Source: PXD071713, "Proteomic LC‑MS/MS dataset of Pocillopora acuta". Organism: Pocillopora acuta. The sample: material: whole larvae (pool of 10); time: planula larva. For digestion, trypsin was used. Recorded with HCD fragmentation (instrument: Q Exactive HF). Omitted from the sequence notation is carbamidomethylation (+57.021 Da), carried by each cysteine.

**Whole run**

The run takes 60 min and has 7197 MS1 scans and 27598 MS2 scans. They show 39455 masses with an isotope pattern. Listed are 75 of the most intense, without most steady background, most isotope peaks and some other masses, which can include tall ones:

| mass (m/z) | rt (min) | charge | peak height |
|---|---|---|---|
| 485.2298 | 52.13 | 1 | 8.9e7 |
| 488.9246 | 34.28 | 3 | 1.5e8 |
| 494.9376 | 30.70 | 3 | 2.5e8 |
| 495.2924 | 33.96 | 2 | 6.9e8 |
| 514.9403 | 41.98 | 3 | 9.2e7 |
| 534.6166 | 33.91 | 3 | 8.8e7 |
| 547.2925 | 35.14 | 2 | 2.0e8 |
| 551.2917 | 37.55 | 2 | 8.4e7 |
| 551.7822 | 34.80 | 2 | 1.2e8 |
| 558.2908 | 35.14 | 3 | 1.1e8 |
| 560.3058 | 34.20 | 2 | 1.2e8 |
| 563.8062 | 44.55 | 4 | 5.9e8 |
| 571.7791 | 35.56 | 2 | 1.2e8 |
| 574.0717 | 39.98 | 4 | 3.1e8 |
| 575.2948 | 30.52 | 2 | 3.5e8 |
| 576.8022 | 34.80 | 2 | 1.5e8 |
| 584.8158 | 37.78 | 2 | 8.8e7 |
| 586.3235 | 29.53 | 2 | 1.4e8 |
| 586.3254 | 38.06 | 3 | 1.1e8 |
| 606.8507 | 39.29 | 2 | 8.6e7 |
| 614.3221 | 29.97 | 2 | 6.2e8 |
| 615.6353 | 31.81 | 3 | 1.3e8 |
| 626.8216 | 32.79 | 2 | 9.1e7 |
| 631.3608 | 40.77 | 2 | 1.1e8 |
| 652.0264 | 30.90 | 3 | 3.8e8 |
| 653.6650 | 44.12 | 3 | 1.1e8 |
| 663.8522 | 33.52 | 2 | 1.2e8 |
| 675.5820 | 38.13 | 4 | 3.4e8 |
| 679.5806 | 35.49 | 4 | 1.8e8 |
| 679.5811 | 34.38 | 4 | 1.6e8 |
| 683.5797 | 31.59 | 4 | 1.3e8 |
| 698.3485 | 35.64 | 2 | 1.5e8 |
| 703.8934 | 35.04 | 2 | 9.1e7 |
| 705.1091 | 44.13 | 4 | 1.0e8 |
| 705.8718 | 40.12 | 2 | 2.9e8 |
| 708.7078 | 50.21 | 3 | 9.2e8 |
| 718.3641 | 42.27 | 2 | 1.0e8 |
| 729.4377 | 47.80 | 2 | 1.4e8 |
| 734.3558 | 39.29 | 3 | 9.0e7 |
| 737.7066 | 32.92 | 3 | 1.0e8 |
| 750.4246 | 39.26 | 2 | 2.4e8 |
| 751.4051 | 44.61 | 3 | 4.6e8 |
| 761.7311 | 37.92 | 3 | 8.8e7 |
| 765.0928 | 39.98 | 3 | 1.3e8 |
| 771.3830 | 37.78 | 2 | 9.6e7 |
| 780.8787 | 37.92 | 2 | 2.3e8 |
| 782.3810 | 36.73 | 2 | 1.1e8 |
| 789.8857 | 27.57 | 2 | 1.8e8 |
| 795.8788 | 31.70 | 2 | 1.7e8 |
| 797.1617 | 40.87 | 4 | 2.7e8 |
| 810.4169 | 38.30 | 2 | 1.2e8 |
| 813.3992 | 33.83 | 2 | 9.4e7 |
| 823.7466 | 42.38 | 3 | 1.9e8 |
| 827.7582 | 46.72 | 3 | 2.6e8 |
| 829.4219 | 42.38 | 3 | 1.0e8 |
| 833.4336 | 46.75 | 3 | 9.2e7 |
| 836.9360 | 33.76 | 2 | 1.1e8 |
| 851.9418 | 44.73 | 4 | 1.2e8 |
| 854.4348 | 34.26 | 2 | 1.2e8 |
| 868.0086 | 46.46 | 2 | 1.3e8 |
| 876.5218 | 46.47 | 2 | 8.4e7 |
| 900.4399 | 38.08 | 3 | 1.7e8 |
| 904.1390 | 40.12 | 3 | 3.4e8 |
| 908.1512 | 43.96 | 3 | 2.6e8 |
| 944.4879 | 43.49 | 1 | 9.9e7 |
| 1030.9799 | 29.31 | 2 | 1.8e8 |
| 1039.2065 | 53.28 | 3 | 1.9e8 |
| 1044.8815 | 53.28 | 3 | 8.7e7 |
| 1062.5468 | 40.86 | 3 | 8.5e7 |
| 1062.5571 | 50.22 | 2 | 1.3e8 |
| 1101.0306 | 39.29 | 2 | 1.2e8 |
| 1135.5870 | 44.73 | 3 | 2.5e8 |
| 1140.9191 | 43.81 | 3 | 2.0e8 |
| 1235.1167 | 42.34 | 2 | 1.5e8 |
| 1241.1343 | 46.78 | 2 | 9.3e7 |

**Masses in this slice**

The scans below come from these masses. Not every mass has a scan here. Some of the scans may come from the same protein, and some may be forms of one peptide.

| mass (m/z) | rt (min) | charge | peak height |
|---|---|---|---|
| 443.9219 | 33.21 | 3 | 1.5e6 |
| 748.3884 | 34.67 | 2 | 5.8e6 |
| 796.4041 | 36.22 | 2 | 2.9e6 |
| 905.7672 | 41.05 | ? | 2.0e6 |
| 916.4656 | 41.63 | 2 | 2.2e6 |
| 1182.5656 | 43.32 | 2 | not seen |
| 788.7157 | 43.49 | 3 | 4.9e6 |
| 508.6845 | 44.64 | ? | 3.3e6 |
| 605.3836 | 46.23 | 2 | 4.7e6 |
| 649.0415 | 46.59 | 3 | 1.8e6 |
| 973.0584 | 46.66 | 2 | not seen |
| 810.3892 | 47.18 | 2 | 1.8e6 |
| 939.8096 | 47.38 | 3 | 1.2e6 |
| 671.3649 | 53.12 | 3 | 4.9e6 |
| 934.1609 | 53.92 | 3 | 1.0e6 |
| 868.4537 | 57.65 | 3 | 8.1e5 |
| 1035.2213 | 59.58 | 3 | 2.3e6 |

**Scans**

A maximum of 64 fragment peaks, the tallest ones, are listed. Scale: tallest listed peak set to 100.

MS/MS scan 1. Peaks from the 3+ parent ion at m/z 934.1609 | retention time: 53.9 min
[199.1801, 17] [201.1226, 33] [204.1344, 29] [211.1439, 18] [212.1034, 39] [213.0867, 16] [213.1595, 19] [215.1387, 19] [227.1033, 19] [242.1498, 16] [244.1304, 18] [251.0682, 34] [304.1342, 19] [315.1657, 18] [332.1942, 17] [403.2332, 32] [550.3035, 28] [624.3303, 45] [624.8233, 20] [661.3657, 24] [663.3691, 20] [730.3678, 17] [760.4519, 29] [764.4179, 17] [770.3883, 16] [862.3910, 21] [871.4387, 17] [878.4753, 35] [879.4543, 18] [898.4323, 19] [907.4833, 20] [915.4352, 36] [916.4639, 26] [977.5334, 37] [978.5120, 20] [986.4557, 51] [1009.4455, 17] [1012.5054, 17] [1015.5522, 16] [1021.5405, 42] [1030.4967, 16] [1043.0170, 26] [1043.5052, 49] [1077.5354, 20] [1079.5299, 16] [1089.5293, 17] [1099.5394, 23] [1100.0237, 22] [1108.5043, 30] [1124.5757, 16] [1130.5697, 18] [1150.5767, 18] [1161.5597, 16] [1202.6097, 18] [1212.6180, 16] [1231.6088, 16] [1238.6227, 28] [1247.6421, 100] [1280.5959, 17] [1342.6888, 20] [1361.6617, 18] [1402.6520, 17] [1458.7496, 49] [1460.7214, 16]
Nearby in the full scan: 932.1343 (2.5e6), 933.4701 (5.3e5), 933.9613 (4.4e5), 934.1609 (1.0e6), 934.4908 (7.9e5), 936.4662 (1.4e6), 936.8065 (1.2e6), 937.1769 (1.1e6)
Match: LVGFGVSLLQNVDPNPENFVCAGIIK (fairly confident)
Protein: AP-2 complex subunit alpha (PMEA_00025624, A0AAU9W1Q9, Pocillopora meandrina)
Identified fragments: y6 (661.3657) | y7 (760.4519) | y9 (1021.5405) | y10 (1150.5767) | y11 (1247.6421) | y11^2 (624.3303) | y12 (1361.6617) | y13 (1458.7496) | b2 (213.1595) | int(AGI) (242.1498) | int(GVS) (244.1304)

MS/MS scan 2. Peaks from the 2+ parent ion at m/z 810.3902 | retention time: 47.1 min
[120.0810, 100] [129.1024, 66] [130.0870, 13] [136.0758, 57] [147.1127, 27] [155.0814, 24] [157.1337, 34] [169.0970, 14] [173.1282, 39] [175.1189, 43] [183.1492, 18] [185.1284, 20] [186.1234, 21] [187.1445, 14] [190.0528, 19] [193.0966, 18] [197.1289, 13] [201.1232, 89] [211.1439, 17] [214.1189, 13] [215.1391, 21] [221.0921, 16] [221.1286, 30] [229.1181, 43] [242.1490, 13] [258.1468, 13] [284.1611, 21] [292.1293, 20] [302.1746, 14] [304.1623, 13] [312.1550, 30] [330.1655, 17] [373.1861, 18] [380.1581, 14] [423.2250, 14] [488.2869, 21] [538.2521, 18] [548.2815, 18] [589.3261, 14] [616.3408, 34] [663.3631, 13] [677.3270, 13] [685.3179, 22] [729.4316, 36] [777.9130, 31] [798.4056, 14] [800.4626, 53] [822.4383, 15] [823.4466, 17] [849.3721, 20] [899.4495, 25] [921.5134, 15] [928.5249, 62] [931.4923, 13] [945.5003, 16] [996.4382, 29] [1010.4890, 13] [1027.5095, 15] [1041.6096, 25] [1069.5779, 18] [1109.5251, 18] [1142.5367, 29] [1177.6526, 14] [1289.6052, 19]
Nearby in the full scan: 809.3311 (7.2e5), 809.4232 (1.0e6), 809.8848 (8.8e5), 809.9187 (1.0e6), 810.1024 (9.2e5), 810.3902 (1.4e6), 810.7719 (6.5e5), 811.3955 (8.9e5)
Match: YSFILFGDEPFER (fairly confident)
Protein: Agrin (pdam_00018672, A0A3M6UMQ2, Pocillopora damicornis)
Identified fragments: y1 (175.1189) | y2 (304.1623) | y4 (548.2815) | y5 (677.3270) | y7 (849.3721) | y8 (996.4382) | y9 (1109.5251) | b3-H2O (380.1581) | imm(F) (120.0810) | imm(Y) (136.0758)
Apparently also in the isolation window: DLTFDQTLFDFEK (2+), giving y1 (147.1127) | b2 (229.1181) | b3 (330.1655) | y3 (423.2250) | y4 (538.2521) | y5 (685.3179) | y6 (798.4056) | y7 (899.4495) | y8 (1027.5095) | y9 (1142.5367) | y10 (1289.6052)

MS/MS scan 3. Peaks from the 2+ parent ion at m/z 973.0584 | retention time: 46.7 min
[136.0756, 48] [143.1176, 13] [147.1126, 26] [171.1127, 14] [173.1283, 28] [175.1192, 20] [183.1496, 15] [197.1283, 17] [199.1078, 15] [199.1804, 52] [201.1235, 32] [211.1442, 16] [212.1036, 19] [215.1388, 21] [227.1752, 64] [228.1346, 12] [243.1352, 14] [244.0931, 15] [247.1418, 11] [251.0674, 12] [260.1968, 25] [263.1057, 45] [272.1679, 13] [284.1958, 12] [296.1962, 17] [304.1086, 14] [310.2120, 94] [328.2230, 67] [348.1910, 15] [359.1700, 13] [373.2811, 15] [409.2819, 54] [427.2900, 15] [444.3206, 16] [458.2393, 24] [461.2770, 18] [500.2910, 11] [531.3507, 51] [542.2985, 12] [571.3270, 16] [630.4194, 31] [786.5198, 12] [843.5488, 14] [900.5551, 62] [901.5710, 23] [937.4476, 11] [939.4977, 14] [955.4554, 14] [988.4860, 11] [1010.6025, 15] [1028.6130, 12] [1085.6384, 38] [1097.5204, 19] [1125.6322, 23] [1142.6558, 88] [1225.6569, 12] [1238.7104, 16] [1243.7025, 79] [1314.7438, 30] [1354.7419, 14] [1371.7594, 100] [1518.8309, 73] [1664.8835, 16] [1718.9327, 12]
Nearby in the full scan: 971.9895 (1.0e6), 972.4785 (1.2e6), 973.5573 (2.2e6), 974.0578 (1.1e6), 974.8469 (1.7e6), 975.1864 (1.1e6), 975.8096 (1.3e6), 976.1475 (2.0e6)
Match: IITVFGATGGQGGGVVSALLK (confident)
Protein: NmrA-like family domain-containing protein 1 (PMEA_00016858, A0AAU9VQE1, Pocillopora meandrina)
Identified fragments: y1 (147.1126) | y2 (260.1968) | y3 (373.2811) | y4 (444.3206) | y5 (531.3507) | y6 (630.4194) | y8 (786.5198) | y10 (900.5551) | y11 (1028.6130) | y12 (1085.6384) | y13 (1142.6558) | y14 (1243.7025) | y15 (1314.7438) | y16 (1371.7594) | y17 (1518.8309) | y19 (1718.9327) | b2 (227.1752) | b3 (328.2230) | b4 (427.2900) | y11-H2O (1010.6025) | y13-NH3 (1125.6322) | y16-NH3 (1354.7419) | b3-H2O (310.2120) | b4-H2O (409.2819) | a2 (199.1804) | int(TV-CO) (173.1283) | int(IT-H2O) (197.1283) | int(TV) (201.1235) | int(IT) (215.1388) | int(TVF) (348.1910) | int(ITVF) (461.2770)

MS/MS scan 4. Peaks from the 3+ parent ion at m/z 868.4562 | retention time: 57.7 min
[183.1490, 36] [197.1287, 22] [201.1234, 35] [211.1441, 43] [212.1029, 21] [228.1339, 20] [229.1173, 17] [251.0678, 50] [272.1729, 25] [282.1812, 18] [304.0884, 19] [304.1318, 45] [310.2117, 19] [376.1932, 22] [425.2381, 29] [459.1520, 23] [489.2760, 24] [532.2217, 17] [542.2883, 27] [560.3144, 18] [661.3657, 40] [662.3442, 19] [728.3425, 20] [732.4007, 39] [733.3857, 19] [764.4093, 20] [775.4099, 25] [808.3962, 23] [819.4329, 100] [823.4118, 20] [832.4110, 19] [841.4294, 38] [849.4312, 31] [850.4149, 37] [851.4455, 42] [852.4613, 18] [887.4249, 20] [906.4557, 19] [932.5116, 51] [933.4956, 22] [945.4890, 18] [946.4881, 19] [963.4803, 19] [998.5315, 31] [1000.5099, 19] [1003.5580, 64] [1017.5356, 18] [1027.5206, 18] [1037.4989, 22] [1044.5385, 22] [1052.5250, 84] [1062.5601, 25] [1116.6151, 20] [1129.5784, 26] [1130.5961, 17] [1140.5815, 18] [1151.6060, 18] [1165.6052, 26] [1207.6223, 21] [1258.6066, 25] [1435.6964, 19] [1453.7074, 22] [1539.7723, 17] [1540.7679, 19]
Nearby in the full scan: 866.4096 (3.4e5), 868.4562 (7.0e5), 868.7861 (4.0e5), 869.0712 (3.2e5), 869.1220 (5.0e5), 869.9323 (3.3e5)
Match: VTDSEPVIPLVDMGFAISATAINSR (fairly confident)
Protein: Agrin (pdam_00018672, A0A3M6UMQ2, Pocillopora damicornis)
Identified fragments: y3 (376.1932) | y4 (489.2760) | y5 (560.3144) | y6 (661.3657) | y7 (732.4007) | y8 (819.4329) | y9 (932.5116) | y10 (1003.5580) | y12 (1207.6223) | b2 (201.1234) | b5 (532.2217) | b7 (728.3425) | b8 (841.4294) | b14 (1453.7074) | b8-H2O (823.4118) | b14-H2O (1435.6964) | int(PVI) (310.2117) | int(PLVD) (425.2381)

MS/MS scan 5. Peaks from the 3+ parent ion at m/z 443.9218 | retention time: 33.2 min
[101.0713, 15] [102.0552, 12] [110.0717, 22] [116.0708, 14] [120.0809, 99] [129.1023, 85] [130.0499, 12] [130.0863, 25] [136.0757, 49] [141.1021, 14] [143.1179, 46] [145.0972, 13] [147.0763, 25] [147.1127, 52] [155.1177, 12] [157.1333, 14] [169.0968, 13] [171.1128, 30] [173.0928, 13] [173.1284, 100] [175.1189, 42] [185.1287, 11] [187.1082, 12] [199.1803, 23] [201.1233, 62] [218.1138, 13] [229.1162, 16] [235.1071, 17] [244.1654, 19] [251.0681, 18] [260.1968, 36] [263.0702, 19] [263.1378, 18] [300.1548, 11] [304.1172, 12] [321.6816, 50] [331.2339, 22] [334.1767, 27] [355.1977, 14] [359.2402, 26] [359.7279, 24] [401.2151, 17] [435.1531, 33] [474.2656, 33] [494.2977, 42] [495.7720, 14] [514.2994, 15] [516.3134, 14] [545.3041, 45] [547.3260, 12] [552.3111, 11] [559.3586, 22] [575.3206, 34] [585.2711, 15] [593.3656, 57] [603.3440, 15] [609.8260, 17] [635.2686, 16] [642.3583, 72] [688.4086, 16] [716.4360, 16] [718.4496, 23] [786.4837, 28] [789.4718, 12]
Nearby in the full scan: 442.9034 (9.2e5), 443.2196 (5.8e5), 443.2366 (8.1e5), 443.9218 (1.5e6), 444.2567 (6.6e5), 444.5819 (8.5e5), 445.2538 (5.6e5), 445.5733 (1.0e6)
Match: KFEVALPADLAR (confident)
Protein: t-SNARE coiled-coil homology domain-containing protein (pdam_00009222, A0A3M6UA88, Pocillopora damicornis)
Identified fragments: y1 (175.1189) | y3 (359.2402) | y4 (474.2656) | y5 (545.3041) | y6 (642.3583) | y6^2 (321.6816) | b5 (575.3206) | b6 (688.4086) | a5 (547.3260) | int(EVA) (300.1548) | imm(E) (102.0552) | imm(F) (120.0809)
Apparently also in the isolation window: TVTAM(ox)DVVYALK (3+), giving y1 (147.1127) | b2 (201.1233) | y2 (260.1968) | y3 (331.2339) | y4 (494.2977) | y5 (593.3656) | b6 (635.2686)

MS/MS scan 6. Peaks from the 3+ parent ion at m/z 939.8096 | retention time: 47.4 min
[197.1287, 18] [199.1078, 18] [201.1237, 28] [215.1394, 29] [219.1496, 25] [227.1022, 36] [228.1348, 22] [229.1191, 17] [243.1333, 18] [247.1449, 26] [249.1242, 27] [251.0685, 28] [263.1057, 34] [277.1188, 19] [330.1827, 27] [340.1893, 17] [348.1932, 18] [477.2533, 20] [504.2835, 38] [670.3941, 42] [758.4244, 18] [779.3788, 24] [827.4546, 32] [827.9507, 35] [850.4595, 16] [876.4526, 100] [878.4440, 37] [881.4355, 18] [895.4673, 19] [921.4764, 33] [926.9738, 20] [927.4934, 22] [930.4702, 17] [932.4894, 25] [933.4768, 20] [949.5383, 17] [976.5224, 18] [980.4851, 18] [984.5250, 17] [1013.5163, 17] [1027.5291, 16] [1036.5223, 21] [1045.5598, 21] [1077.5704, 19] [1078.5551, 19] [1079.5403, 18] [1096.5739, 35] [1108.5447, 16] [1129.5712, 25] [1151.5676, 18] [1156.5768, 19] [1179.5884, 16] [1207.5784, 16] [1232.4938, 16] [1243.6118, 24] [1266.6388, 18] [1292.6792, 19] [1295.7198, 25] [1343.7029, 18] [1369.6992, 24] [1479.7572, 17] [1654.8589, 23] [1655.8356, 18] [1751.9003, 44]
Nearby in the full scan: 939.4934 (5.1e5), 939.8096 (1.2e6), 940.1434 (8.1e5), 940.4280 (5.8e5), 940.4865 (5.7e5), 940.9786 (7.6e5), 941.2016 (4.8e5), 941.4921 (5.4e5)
Match: FVTFMPEITPPTSPHVALEAASEAFK (fairly confident)
Protein: Agrin (pdam_00018672, A0A3M6UMQ2, Pocillopora damicornis)
Identified fragments: y10 (1036.5223) | y13 (1369.6992) | y16 (1654.8589) | y17 (1751.9003) | y17^2 (876.4526) | y21^2 (1096.5739) | b2 (247.1449) | b3 (348.1932) | b17^2 (926.9738) | b3-H2O (330.1827) | b4-H2O (477.2533) | a2 (219.1496) | int(PEI) (340.1893)

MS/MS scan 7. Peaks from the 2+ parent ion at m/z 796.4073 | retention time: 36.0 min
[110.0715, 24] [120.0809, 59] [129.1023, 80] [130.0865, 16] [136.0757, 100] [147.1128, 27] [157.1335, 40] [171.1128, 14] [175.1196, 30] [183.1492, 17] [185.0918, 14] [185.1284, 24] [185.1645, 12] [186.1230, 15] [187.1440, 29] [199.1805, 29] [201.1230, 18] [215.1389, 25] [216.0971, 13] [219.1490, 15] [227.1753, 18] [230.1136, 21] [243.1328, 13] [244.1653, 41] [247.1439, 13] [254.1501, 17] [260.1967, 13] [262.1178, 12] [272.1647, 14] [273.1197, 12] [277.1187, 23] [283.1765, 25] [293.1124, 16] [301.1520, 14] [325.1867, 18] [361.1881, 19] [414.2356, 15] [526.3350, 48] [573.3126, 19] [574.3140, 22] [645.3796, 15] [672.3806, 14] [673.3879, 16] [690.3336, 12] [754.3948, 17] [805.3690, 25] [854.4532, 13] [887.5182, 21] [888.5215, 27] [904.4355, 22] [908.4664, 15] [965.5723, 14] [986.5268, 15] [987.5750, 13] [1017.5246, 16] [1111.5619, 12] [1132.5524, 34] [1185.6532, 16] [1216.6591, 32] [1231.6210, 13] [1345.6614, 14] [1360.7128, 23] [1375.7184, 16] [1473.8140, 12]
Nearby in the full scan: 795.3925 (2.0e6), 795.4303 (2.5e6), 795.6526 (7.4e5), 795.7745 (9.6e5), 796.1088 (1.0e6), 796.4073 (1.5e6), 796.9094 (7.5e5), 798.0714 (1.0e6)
Match: VFNVDLVDESGEIR (fairly confident)
Protein: Replication protein A subunit (pdam_00021595, A0A3M6U4M4, Pocillopora damicornis)
Identified fragments: y1 (175.1196) | y7 (805.3690) | y8 (904.4355) | y9 (1017.5246) | y10 (1132.5524) | y11 (1231.6210) | y12 (1345.6614) | b2 (247.1439) | b3 (361.1881) | a2 (219.1490) | imm(F) (120.0809)

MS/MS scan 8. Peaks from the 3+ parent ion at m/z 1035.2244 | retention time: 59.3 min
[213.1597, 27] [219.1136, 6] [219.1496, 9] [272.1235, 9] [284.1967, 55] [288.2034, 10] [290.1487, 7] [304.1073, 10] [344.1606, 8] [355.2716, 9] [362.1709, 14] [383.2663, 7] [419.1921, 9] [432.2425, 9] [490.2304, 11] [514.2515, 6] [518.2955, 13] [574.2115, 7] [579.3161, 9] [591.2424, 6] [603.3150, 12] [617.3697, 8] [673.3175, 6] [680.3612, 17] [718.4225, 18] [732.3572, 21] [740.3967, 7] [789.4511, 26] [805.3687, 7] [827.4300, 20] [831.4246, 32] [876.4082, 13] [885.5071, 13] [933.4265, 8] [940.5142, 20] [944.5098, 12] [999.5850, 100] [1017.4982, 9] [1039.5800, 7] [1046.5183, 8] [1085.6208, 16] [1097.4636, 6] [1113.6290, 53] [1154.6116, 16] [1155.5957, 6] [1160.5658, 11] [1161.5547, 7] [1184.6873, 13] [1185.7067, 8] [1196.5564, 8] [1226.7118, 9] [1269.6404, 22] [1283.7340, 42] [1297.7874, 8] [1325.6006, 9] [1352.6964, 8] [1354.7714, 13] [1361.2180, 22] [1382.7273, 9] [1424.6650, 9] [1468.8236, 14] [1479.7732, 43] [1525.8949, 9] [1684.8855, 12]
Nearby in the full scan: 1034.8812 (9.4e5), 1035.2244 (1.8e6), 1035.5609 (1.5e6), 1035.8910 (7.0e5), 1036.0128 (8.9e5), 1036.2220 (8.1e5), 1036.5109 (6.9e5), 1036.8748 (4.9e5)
Match: VIAVPLGDEDNLNEVEVIVSIGEDVIKPK (fairly confident)
Protein: Agrin (pdam_00018672, A0A3M6UMQ2, Pocillopora damicornis)
Identified fragments: y8 (885.5071) | y10 (1085.6208) | y11 (1184.6873) | y12 (1297.7874) | y14 (1525.8949) | y25^2 (1361.2180) | b2 (213.1597) | b3 (284.1967) | b4 (383.2663) | y19-NH3^2 (1039.5800) | y25-NH3^2 (1352.6964) | a4 (355.2716)
Apparently also in the isolation window: AFAEALEVIPYTLSENAGLNPIATVTELR (3+), giving b2 (219.1136) | y2 (288.2034) | b3 (290.1487) | b4 (419.1921) | b5 (490.2304) | y4 (518.2955) | b6 (603.3150) | b7 (732.3572) | y7 (789.4511) | b8 (831.4246) | b9 (944.5098) | y9 (999.5850) | y10 (1113.6290) | y11 (1226.7118) | y12 (1283.7340) | y13 (1354.7714) | y14 (1468.8236) | y16 (1684.8855)

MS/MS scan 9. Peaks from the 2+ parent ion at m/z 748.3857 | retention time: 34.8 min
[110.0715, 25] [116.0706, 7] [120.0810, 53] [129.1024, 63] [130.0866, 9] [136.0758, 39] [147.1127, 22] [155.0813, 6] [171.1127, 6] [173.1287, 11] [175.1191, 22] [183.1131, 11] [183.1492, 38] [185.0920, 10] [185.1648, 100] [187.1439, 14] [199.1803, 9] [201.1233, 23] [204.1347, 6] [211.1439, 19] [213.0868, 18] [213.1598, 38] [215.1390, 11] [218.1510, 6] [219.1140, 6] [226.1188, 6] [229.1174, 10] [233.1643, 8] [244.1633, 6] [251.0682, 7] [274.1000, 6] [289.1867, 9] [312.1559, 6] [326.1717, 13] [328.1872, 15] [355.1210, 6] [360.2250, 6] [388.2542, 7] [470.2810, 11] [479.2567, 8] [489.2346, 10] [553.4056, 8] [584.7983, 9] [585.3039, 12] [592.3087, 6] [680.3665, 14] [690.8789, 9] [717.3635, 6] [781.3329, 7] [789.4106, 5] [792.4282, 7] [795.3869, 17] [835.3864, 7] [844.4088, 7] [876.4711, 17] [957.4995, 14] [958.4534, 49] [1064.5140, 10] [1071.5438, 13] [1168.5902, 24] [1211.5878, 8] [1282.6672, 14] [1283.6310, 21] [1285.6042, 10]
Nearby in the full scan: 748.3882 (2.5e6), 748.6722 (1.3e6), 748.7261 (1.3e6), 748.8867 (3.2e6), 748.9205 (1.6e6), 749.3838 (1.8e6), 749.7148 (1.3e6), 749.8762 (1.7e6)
Match: VIDPIYDYEVAAK (confident)
Protein: DUF1772 domain-containing protein (pdam_00003888, A0A3M6U618, Pocillopora damicornis)
Identified fragments: y1 (147.1127) | y2 (218.1510) | y3 (289.1867) | y4 (388.2542) | y6 (680.3665) | y7 (795.3869) | y8 (958.4534) | y9 (1071.5438) | y10 (1168.5902) | y10^2 (584.7983) | y11 (1283.6310) | b2 (213.1598) | b3 (328.1872) | y1-H2O (129.1024) | y1-NH3 (130.0866) | y2-NH3 (201.1233) | a2 (185.1648) | int(VA) (171.1127) | int(PI-CO) (183.1492) | int(DP-CO) (185.0920) | int(PI) (211.1439) | int(DP) (213.0868) | int(ID) (229.1174) | int(IDP) (326.1717) | int(DPIY) (489.2346) | imm(Y) (136.0758) | y10^2 iso1 (585.3039)

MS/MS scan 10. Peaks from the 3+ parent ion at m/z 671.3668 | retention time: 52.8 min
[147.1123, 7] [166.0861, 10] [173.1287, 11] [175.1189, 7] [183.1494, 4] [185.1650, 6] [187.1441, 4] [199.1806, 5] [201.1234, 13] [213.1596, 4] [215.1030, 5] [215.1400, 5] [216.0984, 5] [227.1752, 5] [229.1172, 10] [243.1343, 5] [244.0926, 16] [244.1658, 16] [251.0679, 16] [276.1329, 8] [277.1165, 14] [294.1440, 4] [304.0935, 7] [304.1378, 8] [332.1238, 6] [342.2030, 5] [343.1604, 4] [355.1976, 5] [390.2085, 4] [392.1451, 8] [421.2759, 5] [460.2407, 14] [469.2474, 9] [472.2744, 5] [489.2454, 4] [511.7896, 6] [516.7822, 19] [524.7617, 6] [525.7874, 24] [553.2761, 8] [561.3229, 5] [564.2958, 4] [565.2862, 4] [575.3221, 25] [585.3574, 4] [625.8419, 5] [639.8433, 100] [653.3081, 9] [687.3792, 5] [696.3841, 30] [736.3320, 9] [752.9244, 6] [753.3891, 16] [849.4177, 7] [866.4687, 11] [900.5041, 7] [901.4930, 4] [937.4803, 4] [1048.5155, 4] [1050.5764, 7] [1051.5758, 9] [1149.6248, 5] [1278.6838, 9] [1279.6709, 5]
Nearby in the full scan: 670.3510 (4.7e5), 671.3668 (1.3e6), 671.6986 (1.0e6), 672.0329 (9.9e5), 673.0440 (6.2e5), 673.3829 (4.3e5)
Match: SSRPHVATTLVELLVDQF (confident)
Protein: AP-2 complex subunit alpha (PMEA_00025624, A0AAU9W1Q9, Pocillopora meandrina)
Identified fragments: y1 (166.0861) | y2 (294.1440) | b5 (565.2862) | b9 (937.4803) | b9^2 (469.2474) | b10 (1050.5764) | b10^2 (525.7874) | b11 (1149.6248) | b11^2 (575.3221) | b12 (1278.6838) | b12^2 (639.8433) | b13^2 (696.3841) | b14^2 (752.9244) | y2-H2O (276.1329) | y2-NH3 (277.1165) | y3-NH3 (392.1451) | b9-H2O^2 (460.2407) | b10-H2O^2 (516.7822) | b13-H2O^2 (687.3792) | int(LV-CO) (185.1650) | int(TL-CO) (187.1441) | int(LL-CO) (199.1806) | int(VE-CO) (201.1234) | int(LV) (213.1596) | int(VD) (215.1030) | int(TL) (215.1400) | int(DQ-CO) (216.0984) | int(LL) (227.1752) | int(VE) (229.1172) | int(EL) (243.1343) | int(DQ) (244.0926) | int(LVE) (342.2030) | int(VDQ) (343.1604) | b10 iso1 (1051.5758)

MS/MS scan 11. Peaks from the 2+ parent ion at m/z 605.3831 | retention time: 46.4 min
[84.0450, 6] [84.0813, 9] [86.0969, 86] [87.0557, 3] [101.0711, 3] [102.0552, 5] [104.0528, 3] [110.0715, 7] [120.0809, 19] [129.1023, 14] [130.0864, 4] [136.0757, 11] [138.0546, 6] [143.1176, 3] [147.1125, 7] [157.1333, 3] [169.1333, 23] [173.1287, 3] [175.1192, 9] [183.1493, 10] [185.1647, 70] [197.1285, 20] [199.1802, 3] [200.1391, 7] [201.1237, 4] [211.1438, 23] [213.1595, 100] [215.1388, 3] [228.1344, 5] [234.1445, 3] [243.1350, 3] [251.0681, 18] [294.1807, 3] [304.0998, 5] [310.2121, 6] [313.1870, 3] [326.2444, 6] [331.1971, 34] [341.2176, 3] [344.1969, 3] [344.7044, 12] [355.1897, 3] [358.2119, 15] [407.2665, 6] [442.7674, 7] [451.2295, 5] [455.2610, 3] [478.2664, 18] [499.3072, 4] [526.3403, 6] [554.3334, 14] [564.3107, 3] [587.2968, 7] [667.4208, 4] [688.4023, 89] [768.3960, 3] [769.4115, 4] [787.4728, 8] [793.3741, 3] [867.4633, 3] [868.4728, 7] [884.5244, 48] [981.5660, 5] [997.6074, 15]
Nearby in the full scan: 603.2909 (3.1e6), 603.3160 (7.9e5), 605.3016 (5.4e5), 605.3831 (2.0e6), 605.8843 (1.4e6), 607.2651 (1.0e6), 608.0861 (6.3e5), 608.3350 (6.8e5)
Match: IVLPVPLFPSK (confident)
Protein: AP-2 complex subunit alpha (PMEA_00025624, A0AAU9W1Q9, Pocillopora meandrina)
Identified fragments: y1 (147.1125) | y2 (234.1445) | y3 (331.1971) | y4 (478.2664) | y6 (688.4023) | y6^2 (344.7044) | y7 (787.4728) | y8 (884.5244) | y8^2 (442.7674) | y9 (997.6074) | y9^2 (499.3072) | b2 (213.1595) | b3 (326.2444) | y1-H2O (129.1023) | y1-NH3 (130.0864) | y3-H2O (313.1870) | a2 (185.1647) | int(PV-CO) (169.1333) | int(LP-CO) (183.1493) | int(PV) (197.1285) | int(LP) (211.1438) | int(PVP) (294.1807) | int(VLP) (310.2121) | int(PLF) (358.2119) | int(LPVP) (407.2665) | int(PVPLF) (554.3334) | imm(K-NH3) (84.0813) | imm(L/I) (86.0969) | imm(F) (120.0809)

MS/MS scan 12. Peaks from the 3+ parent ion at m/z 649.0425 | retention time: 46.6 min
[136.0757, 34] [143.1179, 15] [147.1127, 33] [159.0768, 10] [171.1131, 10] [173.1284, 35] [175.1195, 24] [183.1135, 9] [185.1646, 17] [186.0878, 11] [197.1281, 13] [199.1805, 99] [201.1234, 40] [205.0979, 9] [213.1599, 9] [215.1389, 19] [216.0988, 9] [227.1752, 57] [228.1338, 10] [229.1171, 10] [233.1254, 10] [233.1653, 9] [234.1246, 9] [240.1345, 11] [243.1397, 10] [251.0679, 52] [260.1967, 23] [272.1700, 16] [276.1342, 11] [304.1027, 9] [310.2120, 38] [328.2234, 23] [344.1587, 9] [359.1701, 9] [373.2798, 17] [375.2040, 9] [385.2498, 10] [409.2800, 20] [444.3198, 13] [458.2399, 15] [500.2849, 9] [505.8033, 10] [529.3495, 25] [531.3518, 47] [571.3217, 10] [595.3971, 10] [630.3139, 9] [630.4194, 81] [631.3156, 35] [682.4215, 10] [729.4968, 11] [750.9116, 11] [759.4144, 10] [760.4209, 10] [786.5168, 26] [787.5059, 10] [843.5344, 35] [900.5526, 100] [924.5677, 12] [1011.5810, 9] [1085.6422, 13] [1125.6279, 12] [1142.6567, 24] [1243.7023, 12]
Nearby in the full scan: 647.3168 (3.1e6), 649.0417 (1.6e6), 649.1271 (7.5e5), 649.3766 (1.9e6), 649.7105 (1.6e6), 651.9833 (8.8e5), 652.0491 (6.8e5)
The same neutral mass as scan 3, in a different charge state and at about the same time. The peaks in common include scan 3's y4, y5, y6, y8, y10, y12, y13 and y14.
Match: IITVFGATGGQGGGVVSALLK (confident)
Protein: NmrA-like family domain-containing protein 1 (PMEA_00016858, A0AAU9VQE1, Pocillopora meandrina)
Identified fragments: y1 (147.1127) | y2 (260.1967) | y3 (373.2798) | y4 (444.3198) | y5 (531.3518) | y6 (630.4194) | y7 (729.4968) | y8 (786.5168) | y9 (843.5344) | y10 (900.5526) | y12 (1085.6422) | y13 (1142.6567) | y14 (1243.7023) | b2 (227.1752) | b3 (328.2234) | y8-NH3^2 (385.2498) | y11-NH3 (1011.5810) | y11-H2O^2 (505.8033) | y13-NH3 (1125.6279) | y17-H2O^2 (750.9116) | b3-H2O (310.2120) | b4-H2O (409.2800) | a2 (199.1805) | int(TG) (159.0768) | int(TV-CO) (173.1284) | int(TV-H2O) (183.1135) | int(GQ) (186.0878) | int(IT-H2O) (197.1281) | int(TV) (201.1234) | int(FG) (205.0979) | int(IT) (215.1389) | int(TGG) (216.0988) | int(FGA) (276.1342) | int(TGGQ) (344.1587) | int(VFGA) (375.2040)

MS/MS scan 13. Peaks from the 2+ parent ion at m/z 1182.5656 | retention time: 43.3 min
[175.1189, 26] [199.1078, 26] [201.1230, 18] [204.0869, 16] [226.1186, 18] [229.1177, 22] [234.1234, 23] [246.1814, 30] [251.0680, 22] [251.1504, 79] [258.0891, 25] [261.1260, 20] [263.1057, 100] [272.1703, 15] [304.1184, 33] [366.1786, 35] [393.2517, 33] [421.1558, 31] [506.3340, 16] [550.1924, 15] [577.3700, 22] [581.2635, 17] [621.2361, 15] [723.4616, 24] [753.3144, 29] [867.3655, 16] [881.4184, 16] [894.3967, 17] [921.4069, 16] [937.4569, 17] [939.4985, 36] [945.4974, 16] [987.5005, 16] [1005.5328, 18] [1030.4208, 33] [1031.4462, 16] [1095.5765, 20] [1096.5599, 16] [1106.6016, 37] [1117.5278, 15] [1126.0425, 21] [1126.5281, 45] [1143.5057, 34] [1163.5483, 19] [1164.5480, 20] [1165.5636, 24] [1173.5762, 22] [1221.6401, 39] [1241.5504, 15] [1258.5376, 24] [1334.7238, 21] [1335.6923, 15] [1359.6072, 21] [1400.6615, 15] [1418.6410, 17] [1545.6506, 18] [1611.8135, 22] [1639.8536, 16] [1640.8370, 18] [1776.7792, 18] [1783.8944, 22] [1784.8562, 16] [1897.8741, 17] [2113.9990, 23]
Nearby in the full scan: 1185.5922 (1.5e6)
Match: LHDTNGDNYLDTGELEALFVK (confident)
Protein: EF-hand domain-containing protein (pdam_00008587, A0A3M6U831, Pocillopora damicornis)
Identified fragments: y2 (246.1814) | y3 (393.2517) | y4 (506.3340) | y5 (577.3700) | y10 (1106.6016) | y11 (1221.6401) | y12 (1334.7238) | y14 (1611.8135) | y16 (1783.8944) | y19 (2113.9990) | y20^2 (1126.0425) | b2 (251.1504) | b3 (366.1786) | b5 (581.2635) | b7 (753.3144) | b8 (867.3655) | b9 (1030.4208) | b10 (1143.5057) | b11 (1258.5376) | b12 (1359.6072) | b14 (1545.6506) | b16^2 (894.3967) | y20-NH3^2 (1117.5278) | b17-NH3^2 (921.4069) | prec-H2O^2 (1173.5762) | int(LD-CO) (201.1230) | int(LD) (229.1177)

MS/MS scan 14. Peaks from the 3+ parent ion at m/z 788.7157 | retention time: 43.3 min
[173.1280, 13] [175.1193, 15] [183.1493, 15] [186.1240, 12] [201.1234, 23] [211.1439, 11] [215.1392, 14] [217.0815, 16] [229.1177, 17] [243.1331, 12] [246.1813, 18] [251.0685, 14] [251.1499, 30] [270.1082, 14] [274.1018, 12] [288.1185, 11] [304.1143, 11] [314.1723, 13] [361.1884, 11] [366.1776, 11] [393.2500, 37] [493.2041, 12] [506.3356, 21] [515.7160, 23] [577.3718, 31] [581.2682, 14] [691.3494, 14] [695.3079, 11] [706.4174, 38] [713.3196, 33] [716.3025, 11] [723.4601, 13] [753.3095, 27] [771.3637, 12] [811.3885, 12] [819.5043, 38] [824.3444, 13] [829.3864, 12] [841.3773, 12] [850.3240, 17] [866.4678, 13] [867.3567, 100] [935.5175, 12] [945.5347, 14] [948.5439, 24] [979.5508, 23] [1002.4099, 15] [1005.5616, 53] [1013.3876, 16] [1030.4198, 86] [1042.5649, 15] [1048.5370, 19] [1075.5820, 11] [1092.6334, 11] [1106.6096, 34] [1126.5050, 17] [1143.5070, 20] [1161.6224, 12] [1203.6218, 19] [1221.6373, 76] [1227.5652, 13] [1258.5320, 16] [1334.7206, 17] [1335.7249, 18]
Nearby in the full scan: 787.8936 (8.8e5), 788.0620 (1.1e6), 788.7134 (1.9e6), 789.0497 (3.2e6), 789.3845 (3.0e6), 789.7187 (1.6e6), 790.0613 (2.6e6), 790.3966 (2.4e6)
Same neutral mass as scan 13, in a different charge state and at about the same time. Recurring here: scan 13's b11, y2, y3, y4, y5, y10, y11 and y12.
Match: LHDTNGDNYLDTGELEALFVK (confident)
Protein: EF-hand domain-containing protein (pdam_00008587, A0A3M6U831, Pocillopora damicornis)
Identified fragments: y2 (246.1813) | y3 (393.2500) | y4 (506.3356) | y5 (577.3718) | y6 (706.4174) | y7 (819.5043) | y8 (948.5439) | y9 (1005.5616) | y10 (1106.6096) | y11 (1221.6373) | y12 (1334.7206) | b2 (251.1499) | b3 (366.1776) | b5 (581.2682) | b7 (753.3095) | b8 (867.3567) | b9 (1030.4198) | b9^2 (515.7160) | b10 (1143.5070) | b11 (1258.5320) | y11-H2O (1203.6218) | b9-NH3 (1013.3876) | int(LD-CO) (201.1234) | int(EL-CO) (215.1392) | int(DT) (217.0815) | int(LD) (229.1177) | int(EL) (243.1331) | int(TGE-H2O) (270.1082) | int(DTG) (274.1018) | int(TGE) (288.1185) | int(LEA) (314.1723)
Apparently also in the isolation window: SGPGDALLDLYGISAK (2+), giving y8 (866.4678) | y9 (979.5508) | y10 (1092.6334) | y13 (1335.7249)

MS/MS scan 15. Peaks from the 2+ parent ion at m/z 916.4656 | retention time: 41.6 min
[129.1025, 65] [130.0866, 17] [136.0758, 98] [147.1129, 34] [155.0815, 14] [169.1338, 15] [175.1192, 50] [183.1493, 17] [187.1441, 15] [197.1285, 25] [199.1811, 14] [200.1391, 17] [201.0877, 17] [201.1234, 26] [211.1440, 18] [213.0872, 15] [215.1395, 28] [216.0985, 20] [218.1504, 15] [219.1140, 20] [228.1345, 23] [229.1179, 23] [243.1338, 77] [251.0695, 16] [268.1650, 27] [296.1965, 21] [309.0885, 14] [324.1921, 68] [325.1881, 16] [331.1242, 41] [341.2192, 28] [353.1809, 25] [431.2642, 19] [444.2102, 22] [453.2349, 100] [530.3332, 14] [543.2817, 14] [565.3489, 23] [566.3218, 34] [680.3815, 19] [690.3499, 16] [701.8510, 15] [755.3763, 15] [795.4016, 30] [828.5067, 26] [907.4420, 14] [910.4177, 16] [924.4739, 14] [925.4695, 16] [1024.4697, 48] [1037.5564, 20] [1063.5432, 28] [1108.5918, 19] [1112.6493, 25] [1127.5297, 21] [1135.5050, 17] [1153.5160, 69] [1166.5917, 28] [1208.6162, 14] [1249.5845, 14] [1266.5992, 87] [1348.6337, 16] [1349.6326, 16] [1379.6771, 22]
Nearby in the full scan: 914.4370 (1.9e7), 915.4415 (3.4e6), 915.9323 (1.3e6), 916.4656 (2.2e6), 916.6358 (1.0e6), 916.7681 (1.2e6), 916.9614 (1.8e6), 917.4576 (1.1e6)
Match: (pyro)-QVIEILENDDDYVKR (fairly confident)
Protein: EF-hand domain-containing protein (pdam_00008587, A0A3M6U831, Pocillopora damicornis)
Identified fragments: y1 (175.1192) | y4 (565.3489) | y5 (680.3815) | y6 (795.4016) | y7 (910.4177) | y8 (1024.4697) | y9 (1153.5160) | y10 (1266.5992) | y11 (1379.6771) | y11^2 (690.3499) | b3 (324.1921) | b4 (453.2349) | b5 (566.3218) | y10-NH3 (1249.5845) | b10-NH3 (1135.5050) | a3 (296.1965) | prec-H2O^2 (907.4420) | int(IE-CO) (215.1395) | int(IE) (243.1338) | imm(Y) (136.0758)

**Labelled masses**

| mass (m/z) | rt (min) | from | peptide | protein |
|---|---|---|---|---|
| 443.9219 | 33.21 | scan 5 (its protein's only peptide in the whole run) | KFEVALPADLAR | t-SNARE coiled-coil homology domain-containing protein (A0A3M6UA88) (rests on one peptide) |
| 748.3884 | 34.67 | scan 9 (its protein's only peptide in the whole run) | VIDPIYDYEVAAK | DUF1772 domain-containing protein (A0A3M6U618) (rests on one peptide) |
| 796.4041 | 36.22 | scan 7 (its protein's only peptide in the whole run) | VFNVDLVDESGEIR | Replication protein A subunit (A0A3M6U4M4) (rests on one peptide) |
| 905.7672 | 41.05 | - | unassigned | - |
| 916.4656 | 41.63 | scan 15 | (pyro)-QVIEILENDDDYVKR | EF-hand domain-containing protein (A0A3M6U831) |
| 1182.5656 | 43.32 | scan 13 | LHDTNGDNYLDTGELEALFVK | EF-hand domain-containing protein (A0A3M6U831) |
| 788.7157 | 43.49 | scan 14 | LHDTNGDNYLDTGELEALFVK | EF-hand domain-containing protein (A0A3M6U831) |
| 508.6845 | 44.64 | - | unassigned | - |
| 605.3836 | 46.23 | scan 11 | IVLPVPLFPSK | AP-2 complex subunit alpha (A0AAU9W1Q9) |
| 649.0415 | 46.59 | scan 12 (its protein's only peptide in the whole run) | IITVFGATGGQGGGVVSALLK | NmrA-like family domain-containing protein 1 (A0AAU9VQE1) (rests on one peptide) |
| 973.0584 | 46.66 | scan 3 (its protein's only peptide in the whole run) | IITVFGATGGQGGGVVSALLK | NmrA-like family domain-containing protein 1 (A0AAU9VQE1) (rests on one peptide) |
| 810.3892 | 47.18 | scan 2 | YSFILFGDEPFER | Agrin (A0A3M6UMQ2) |
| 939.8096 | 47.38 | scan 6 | FVTFMPEITPPTSPHVALEAASEAFK | Agrin (A0A3M6UMQ2) |
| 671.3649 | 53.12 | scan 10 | SSRPHVATTLVELLVDQF | AP-2 complex subunit alpha (A0AAU9W1Q9) |
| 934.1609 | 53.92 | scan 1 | LVGFGVSLLQNVDPNPENFVCAGIIK | AP-2 complex subunit alpha (A0AAU9W1Q9) |
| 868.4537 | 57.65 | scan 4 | VTDSEPVIPLVDMGFAISATAINSR | Agrin (A0A3M6UMQ2) |
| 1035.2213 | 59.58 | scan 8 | VIAVPLGDEDNLNEVEVIVSIGEDVIKPK | Agrin (A0A3M6UMQ2) |

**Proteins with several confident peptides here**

- Scans 1, 10 and 11: 3 peptides of AP-2 complex subunit alpha (PMEA_00025624, A0AAU9W1Q9, Pocillopora meandrina). These scans cover residues 823-833, 878-903 and 930-947 of its 947 residues.
- Scans 2, 4, 6 and 8: 4 peptides of Agrin (pdam_00018672, A0A3M6UMQ2, Pocillopora damicornis). These scans cover residues 2991-3016, 6698-6710, 8012-8040 and 8426-8450 of its 14486 residues.
- Scans 13, 14 and 15: 2 peptides of EF-hand domain-containing protein (pdam_00008587, A0A3M6U831, Pocillopora damicornis). These scans cover residues 50-64 and 239-259 of its 405 residues.